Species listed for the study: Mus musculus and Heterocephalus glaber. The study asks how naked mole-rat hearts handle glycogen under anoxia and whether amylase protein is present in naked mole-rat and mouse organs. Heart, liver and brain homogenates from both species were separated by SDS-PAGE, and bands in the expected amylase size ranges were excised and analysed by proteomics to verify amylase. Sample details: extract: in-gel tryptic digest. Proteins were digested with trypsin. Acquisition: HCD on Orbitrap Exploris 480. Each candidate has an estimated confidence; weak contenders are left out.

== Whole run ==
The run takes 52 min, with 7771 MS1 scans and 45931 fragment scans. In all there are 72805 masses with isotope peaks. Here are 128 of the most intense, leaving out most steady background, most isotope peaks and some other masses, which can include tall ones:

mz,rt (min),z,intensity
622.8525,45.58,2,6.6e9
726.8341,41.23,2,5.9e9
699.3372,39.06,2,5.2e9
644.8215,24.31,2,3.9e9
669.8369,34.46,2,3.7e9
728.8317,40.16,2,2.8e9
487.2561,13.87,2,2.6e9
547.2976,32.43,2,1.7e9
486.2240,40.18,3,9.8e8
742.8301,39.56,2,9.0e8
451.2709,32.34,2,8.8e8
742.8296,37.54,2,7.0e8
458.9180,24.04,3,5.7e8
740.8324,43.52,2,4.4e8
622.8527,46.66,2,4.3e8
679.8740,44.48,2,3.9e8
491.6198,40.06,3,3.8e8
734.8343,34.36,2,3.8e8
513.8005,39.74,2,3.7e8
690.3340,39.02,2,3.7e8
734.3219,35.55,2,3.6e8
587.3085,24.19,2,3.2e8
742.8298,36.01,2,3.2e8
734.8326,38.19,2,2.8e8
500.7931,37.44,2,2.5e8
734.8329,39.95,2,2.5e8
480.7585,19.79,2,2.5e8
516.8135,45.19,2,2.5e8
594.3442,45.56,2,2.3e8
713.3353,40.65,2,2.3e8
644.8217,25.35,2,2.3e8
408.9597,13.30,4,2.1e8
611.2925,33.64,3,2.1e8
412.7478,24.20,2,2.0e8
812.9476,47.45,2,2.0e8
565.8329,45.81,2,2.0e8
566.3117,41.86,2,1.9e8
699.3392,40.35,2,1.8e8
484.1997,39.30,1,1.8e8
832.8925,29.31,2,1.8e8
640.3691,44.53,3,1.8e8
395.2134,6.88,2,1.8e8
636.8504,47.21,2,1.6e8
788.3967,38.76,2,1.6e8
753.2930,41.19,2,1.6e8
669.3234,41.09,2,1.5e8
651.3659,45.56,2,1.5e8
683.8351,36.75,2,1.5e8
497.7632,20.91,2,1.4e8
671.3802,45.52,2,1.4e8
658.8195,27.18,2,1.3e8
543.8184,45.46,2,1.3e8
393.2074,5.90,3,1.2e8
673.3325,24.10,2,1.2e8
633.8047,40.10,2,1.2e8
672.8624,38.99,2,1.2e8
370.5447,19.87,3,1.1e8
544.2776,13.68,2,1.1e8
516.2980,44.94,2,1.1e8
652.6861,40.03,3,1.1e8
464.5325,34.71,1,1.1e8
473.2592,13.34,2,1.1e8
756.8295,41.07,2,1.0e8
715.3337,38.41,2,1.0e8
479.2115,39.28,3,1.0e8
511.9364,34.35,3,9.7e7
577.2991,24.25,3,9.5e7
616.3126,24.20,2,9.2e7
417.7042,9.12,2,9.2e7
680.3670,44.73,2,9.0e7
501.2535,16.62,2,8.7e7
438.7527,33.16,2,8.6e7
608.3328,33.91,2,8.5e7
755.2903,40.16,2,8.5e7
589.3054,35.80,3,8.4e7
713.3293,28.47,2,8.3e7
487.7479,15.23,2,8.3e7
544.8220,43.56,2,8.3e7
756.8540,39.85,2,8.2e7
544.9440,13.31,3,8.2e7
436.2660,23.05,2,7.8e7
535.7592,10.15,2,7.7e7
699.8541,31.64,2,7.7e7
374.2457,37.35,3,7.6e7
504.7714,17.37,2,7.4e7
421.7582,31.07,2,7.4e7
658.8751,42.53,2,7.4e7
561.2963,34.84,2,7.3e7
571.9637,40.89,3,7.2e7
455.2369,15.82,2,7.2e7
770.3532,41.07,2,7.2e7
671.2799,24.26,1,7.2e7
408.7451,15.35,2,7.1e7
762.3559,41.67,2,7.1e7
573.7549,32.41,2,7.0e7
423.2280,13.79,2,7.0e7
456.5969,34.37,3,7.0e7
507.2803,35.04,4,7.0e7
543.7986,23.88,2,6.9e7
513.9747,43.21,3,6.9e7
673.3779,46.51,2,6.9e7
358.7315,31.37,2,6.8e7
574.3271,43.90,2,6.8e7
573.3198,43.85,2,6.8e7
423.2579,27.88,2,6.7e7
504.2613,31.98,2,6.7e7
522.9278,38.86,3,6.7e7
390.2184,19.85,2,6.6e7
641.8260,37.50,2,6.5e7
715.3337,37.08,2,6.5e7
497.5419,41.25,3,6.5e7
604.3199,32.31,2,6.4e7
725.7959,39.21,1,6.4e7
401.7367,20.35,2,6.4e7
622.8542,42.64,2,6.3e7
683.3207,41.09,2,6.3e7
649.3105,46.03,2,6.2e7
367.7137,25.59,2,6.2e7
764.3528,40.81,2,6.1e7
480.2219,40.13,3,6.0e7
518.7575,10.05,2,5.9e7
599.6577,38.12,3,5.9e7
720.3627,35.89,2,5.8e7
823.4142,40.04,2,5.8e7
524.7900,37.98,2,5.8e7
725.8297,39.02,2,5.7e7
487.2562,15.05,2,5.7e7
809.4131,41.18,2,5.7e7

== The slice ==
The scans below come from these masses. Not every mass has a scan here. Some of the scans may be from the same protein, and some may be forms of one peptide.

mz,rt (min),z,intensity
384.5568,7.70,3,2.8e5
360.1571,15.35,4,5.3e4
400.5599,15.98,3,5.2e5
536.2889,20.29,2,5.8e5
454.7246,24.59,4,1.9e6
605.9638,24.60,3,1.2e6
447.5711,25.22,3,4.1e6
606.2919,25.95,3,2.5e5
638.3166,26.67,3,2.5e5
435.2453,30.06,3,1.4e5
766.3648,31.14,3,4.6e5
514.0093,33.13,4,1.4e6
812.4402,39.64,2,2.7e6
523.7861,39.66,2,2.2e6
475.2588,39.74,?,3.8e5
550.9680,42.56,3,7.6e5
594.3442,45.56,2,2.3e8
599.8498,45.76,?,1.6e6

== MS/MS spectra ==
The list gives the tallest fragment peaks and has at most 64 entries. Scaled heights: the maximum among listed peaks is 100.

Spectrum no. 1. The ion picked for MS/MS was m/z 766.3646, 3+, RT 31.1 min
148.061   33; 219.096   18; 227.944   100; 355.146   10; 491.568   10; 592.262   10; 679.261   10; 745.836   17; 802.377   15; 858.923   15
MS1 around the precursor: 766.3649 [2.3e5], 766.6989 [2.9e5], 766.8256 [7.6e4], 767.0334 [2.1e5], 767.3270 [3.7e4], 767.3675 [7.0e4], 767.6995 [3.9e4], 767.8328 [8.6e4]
Assignments:
y_1 +E 148.061
y_2 +A 219.096
b_13++ 745.836
b_14++ +L 802.377
b_15++ +L 858.923
Ranked matches:
1. ALEKQNSAYNM(ox)HSLLSSTSAE (confidence 90%)
Source protein: Serine/threonine-protein phosphatase 2A 56 kDa regulatory subunit (Ppp2r5a, A0AAX6PJ48, Heterocephalus glaber)

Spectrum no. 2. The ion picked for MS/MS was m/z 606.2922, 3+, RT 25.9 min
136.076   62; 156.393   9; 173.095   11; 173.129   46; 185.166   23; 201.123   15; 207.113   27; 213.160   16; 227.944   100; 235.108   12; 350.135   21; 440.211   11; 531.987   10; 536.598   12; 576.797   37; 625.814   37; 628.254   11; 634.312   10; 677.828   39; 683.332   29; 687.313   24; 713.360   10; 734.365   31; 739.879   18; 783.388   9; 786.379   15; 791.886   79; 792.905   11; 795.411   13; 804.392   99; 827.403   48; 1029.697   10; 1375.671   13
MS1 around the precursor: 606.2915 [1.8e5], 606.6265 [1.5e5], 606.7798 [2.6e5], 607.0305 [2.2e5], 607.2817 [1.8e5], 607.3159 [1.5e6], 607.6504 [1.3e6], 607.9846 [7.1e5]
Assignments:
y_10++ 576.797
y_11++ +D 634.312
y_12++ +S 677.828
y_13++ +L 734.365
y_14++ +D 791.886
y_15++ +A 827.403
b_2 +YA 235.108
b_3 +D 350.135
a_2 207.113
Imm-Y 136.076
Ranked matches:
1. YADLSDAANRN(deam)HEALR (confidence 50%)
2. YADLSDAAN(deam)RNHEALR (confidence 35%)
Source protein: Peripherin (Prph, P15331, Mus musculus)

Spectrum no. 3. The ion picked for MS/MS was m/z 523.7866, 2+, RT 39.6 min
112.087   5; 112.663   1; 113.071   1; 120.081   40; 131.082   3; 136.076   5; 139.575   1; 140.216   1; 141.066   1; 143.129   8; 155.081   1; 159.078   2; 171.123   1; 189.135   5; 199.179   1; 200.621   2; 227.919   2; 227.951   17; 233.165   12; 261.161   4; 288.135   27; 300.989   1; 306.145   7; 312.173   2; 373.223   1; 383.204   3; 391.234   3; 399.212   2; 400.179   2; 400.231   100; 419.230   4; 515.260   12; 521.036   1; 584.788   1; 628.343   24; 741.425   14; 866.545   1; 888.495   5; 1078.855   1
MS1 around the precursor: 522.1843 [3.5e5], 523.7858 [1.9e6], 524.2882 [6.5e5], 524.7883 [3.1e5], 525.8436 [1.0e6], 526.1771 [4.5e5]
Assignments:
y_3 +QPR 400.231
y_5 +Q(deam)V 628.343
y_6 +L 741.425
y_7 +F 888.495
b_2 +SA 159.078
b_3 +F 306.145
b_4 +L 419.230
y_3-NH3 383.204
b_2-H2O 141.066
b_3-H2O 288.135
a_2 131.082
a_4 391.234
internal-FL-CO 233.165
internal-FL 261.161
Imm-R-NH3 112.087
Imm-F 120.081
Ranked matches:
1. SAFLQ(deam)VQPR (confidence 95%)
Source protein: Calmodulin-regulated spectrin-associated protein 3 (Camsap3, Q80VC9, Mus musculus)

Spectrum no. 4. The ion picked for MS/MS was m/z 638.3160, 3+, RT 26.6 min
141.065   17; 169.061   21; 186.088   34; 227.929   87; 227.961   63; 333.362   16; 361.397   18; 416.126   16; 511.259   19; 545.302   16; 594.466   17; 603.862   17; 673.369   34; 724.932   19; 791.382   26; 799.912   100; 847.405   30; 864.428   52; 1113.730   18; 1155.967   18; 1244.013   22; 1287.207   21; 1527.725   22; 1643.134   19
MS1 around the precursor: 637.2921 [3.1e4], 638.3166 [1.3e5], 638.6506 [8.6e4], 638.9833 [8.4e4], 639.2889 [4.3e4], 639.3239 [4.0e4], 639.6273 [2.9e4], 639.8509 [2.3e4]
Assignments:
y_4 545.302
y_5 +Q 673.369
y_6 +C(pam) 847.405
y_13++ 799.912
y_14++ +E 864.428
b_2 +GQ 186.088
y_13-NH3++ 791.382
b_2-NH3 169.061
internal-PARAD 511.259
Ranked matches:
1. GQEPARADQLC(pam)QQELR (confidence 40%)
Source protein: Peripherin (Prph, P15331, Mus musculus), if the peptide is right

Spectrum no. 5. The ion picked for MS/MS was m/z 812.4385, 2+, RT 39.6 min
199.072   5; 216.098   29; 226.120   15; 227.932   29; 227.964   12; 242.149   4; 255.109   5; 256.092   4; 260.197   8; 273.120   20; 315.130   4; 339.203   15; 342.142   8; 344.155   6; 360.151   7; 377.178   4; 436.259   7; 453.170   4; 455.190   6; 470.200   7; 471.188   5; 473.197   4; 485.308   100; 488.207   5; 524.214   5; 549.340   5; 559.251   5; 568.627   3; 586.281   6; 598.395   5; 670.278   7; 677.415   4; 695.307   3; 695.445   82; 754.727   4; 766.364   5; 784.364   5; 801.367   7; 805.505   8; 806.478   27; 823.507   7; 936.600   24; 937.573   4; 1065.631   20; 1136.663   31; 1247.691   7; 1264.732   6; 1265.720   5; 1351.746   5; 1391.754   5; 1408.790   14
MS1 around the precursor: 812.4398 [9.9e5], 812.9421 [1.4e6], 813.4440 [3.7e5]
Assignments:
y_2 +LK 260.197
y_4 +PQ 485.308
y_5 +L 598.395
y_6 +P 695.445
y_7 +Q 823.507
y_8 +L 936.600
y_9 +E 1065.631
y_10 +A 1136.663
y_11 +Q 1264.732
y_12 +S 1351.746
y_13 +G 1408.790
b_2 +SQ 216.098
b_3 +G 273.120
b_4 +S 360.151
b_5 +Q 488.207
b_6 +A 559.251
b_8 +EL 801.367
y_7-NH3 806.478
y_11-NH3 1247.691
y_13-NH3 1391.754
b_2-NH3 199.072
b_3-H2O 255.109
b_3-NH3 256.092
b_4-H2O 342.142
b_5-H2O 470.200
b_5-NH3 471.188
b_7-H2O 670.278
internal-QP 226.120
internal-LQ 242.149
internal-LQP 339.203
internal-GSQA 344.155
internal-QPLP 436.259
internal-PLPQL 549.340
Ranked matches:
1. SQGSQAELQPLPQLK (confidence 99%)
Source protein: Serine/threonine-protein phosphatase 2A 56 kDa regulatory subunit (Ppp2r5a, A0AAX6PJ48, Heterocephalus glaber)

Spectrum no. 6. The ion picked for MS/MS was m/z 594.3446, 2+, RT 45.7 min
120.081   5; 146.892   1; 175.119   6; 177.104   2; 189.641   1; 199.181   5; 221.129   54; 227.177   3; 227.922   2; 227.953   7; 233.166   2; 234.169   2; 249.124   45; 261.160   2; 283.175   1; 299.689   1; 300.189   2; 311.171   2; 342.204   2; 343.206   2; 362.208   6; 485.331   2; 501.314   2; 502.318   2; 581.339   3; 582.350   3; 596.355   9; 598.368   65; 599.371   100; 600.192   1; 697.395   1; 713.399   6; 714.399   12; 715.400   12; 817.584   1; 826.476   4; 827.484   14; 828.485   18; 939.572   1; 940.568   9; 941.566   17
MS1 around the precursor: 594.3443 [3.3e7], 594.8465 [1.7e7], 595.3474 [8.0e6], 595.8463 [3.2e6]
Assignments: nothing assigned
Ranked matches: none found

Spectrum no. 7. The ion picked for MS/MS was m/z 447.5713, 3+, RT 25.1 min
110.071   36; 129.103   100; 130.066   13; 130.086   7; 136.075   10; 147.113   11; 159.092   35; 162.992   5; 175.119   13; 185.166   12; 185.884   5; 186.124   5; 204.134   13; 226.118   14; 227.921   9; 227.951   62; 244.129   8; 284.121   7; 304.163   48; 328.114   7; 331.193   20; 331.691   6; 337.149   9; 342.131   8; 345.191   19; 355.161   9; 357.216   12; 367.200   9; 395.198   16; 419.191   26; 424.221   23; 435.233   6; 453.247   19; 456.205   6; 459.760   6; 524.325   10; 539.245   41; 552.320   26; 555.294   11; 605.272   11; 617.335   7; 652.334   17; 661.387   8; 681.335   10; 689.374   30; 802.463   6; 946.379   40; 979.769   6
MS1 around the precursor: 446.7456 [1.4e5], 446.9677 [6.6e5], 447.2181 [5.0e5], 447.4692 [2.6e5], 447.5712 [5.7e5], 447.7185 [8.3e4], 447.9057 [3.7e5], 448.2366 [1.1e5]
Assignments: nothing assigned
Ranked matches: unidentified

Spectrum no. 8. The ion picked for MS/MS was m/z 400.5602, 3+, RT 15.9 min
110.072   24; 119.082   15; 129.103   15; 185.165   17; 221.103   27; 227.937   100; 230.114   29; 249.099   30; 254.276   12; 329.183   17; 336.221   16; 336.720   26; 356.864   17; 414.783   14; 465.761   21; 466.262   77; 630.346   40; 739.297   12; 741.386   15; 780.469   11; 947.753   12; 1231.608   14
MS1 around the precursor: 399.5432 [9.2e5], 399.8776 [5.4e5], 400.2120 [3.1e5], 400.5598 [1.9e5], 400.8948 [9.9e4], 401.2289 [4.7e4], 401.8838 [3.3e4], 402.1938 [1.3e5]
Assignments:
y_5 630.346
b_2 +TQ 230.114
b_3 +V 329.183
y_1-H2O 129.103
y_6-NH3 741.386
Ranked matches:
1. TQVLQPEEKK (confidence 85%)
Source protein: AFG3-like protein 2 isoform X1 (Afg3l2, A0AAX6TK98, Heterocephalus glaber)

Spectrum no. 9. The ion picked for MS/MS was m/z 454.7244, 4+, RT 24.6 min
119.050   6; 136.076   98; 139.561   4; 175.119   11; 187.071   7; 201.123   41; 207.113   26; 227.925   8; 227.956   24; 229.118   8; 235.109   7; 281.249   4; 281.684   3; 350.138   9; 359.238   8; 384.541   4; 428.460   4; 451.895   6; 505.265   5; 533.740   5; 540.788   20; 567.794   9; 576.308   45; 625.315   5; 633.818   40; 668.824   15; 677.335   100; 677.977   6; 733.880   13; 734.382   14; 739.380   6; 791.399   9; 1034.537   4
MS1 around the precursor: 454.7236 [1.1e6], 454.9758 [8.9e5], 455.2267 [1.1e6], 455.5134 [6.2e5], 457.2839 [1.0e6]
Assignments:
y_1 +R 175.119
y_3 +AL 359.238
y_6 +NHE 739.380
y_8++ +NR 505.265
y_9++ +A 540.788
y_10++ +A 576.308
y_10+++ 384.541
y_11++ +D 633.818
y_12++ +S 677.335
y_12+++ 451.895
y_13++ +L 733.880
y_14++ +D 791.399
b_2 +YA 235.109
b_3 +D 350.138
y_10-NH3++ 567.794
y_11-NH3++ 625.315
y_12-NH3++ 668.824
a_2 207.113
internal-AD 187.071
internal-LS 201.123
internal-DL 229.118
Imm-Y 136.076
y_13++ isotope 734.382
Ranked matches:
1. YADLSDAANRNHEALR (confidence 99%)
Source protein: Peripherin (Prph, P15331, Mus musculus)

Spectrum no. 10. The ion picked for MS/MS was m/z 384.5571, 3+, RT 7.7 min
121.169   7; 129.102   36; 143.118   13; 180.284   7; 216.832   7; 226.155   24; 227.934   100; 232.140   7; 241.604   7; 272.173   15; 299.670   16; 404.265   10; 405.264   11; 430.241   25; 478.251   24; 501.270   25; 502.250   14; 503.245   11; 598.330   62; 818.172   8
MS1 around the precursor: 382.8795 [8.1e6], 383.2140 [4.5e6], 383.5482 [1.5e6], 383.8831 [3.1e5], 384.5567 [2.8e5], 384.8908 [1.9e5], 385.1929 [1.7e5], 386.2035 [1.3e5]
Assignments:
y_2 +PR 272.173
y_4 +SA 430.241
y_5 +A 501.270
y_6 +P 598.330
y_6++ 299.670
Ranked matches:
1. KAEPKPASAPR (confidence 90%)
Source protein: AFG3-like protein 2 isoform X1 (Afg3l2, A0AAX6TK98, Heterocephalus glaber)

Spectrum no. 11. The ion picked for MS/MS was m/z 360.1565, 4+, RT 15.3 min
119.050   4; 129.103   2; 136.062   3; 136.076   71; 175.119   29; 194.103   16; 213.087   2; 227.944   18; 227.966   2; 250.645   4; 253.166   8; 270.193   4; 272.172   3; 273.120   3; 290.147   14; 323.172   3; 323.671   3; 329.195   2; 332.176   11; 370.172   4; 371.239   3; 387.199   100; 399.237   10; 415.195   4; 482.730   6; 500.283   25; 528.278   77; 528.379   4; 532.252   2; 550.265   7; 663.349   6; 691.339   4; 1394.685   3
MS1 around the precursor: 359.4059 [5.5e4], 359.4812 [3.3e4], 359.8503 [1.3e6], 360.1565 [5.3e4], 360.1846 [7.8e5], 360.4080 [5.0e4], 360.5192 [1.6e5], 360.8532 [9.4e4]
Assignments: nothing assigned
Ranked matches: unassigned

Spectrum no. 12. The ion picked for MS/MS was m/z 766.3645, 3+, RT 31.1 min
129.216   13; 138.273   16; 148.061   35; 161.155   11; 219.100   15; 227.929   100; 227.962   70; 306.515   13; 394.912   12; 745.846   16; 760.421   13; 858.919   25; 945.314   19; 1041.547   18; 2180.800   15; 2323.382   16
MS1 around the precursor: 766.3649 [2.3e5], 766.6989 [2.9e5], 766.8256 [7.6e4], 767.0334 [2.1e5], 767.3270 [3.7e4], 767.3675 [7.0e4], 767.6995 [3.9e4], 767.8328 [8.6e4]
Same precursor as scan 1 and at about the same time. Shared peaks include that scan's b_13++, b_15++, y_1 and y_2.
Assignments:
y_1 +E 148.061
y_2 +A 219.100
b_13++ 745.846
b_15++ +LL 858.919
Ranked matches:
1. ALEKQNSAYNM(ox)HSLLSSTSAE (confidence 60%)
Source protein: Serine/threonine-protein phosphatase 2A 56 kDa regulatory subunit (Ppp2r5a, A0AAX6PJ48, Heterocephalus glaber), if the peptide is right

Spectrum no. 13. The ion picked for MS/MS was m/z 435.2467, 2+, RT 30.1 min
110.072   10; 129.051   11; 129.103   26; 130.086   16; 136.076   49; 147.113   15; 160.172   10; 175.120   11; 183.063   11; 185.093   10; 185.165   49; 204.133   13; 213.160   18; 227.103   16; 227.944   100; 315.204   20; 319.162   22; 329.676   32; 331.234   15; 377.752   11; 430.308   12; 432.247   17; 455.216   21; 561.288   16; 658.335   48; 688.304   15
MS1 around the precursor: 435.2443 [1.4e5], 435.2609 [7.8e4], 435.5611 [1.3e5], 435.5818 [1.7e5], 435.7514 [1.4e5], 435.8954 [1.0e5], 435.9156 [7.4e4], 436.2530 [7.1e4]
Assignments: nothing assigned
Ranked matches: unidentified

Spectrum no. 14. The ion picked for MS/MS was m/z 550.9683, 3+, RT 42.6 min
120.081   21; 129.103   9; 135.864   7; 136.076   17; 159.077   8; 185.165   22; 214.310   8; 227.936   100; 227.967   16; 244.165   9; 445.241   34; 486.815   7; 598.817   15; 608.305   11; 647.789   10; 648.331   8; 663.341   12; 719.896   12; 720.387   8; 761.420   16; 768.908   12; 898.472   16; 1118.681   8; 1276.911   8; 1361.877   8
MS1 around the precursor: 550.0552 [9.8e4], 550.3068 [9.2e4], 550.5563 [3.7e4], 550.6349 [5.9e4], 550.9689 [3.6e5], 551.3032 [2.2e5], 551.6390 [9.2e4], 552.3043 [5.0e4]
Assignments: nothing assigned
Ranked matches: no confident match

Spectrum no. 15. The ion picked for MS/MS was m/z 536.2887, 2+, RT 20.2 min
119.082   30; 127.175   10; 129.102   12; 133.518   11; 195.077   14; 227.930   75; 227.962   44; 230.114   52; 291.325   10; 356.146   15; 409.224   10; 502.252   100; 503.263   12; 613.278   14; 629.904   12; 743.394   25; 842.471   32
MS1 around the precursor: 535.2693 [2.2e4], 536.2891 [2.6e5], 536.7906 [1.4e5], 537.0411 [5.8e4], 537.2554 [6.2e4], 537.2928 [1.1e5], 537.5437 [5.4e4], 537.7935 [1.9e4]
Assignments:
y_4 502.252
y_6 +LQ 743.394
y_7 +V 842.471
b_2 +TQ 230.114
y_1-H2O 129.102
y_5-NH3 613.278
internal-PEE 356.146
Ranked matches:
1. TQVLQPEEK (confidence 90%)
Source protein: AFG3-like protein 2 isoform X1 (Afg3l2, A0AAX6TK98, Heterocephalus glaber)

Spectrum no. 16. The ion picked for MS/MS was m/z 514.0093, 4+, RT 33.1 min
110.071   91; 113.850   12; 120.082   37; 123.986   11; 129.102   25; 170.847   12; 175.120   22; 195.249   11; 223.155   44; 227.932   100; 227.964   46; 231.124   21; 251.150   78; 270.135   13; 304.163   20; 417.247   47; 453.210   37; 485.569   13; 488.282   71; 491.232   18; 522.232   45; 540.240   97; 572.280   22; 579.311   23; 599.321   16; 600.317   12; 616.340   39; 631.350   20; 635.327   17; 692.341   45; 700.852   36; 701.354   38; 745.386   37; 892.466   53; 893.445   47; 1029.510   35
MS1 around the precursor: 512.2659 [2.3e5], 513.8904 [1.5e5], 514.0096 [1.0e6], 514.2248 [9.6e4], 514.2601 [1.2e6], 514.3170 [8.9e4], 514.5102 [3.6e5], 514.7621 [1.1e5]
Assignments:
y_1 +R 175.120
y_2 +E 304.163
y_3 +I 417.247
y_4 +A 488.282
y_5 +Q 616.340
y_6 +E 745.386
y_7 +F 892.466
y_8 +H 1029.510
y_9++ +K 579.311
y_11++ +NE 700.852
b_2 +HL 251.150
b_4 +SD 453.210
b_5 +S 540.240
y_5-NH3 599.321
y_11-NH3++ 692.341
b_5-H2O 522.232
b_10-H2O++ 572.280
a_2 223.155
Imm-H 110.071
Imm-F 120.082
y_11++ isotope 701.354
Ranked matches:
1. HLSDSINEKHFEQAIER (confidence 99%)
Source protein: AFG3-like protein 2 isoform X1 (Afg3l2, A0AAX6TK98, Heterocephalus glaber)

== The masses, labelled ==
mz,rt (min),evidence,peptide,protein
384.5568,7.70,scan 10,KAEPKPASAPR,Afg3l2
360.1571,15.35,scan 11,no label,-
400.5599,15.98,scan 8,TQVLQPEEKK,Afg3l2
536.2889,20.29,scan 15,TQVLQPEEK,Afg3l2
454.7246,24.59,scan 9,YADLSDAANRNHEALR,Prph
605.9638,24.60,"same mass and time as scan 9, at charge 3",YADLSDAANRNHEALR,Prph
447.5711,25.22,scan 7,no label,-
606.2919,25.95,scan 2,YADLSDAANRN(deam)HEALR (site uncertain),Prph
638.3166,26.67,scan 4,GQEPARADQLC(pam)QQELR (only a guess),"Prph, if the peptide is right"
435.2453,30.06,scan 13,no label,-
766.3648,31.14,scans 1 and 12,ALEKQNSAYNM(ox)HSLLSSTSAE,Ppp2r5a
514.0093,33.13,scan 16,HLSDSINEKHFEQAIER,Afg3l2
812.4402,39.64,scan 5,SQGSQAELQPLPQLK,Ppp2r5a
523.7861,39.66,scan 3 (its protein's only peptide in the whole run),SAFLQ(deam)VQPR,Camsap3 (rests on one peptide)
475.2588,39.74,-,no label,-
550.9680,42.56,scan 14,no label,-
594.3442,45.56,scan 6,no label,-
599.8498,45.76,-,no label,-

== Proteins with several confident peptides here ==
- Scans 1 and 5: 2 peptides of Serine/threonine-protein phosphatase 2A 56 kDa regulatory subunit (Ppp2r5a, A0AAX6PJ48, Heterocephalus glaber). These scans cover residues 50-64 and 470-490 of its 490 residues. Scan 12 may belong here too.
- Scans 8, 10, 15 and 16: 4 peptides of AFG3-like protein 2 isoform X1 (Afg3l2, A0AAX6TK98, Heterocephalus glaber). These scans cover residues 98-108, 537-553 and 562-571 of its 816 residues.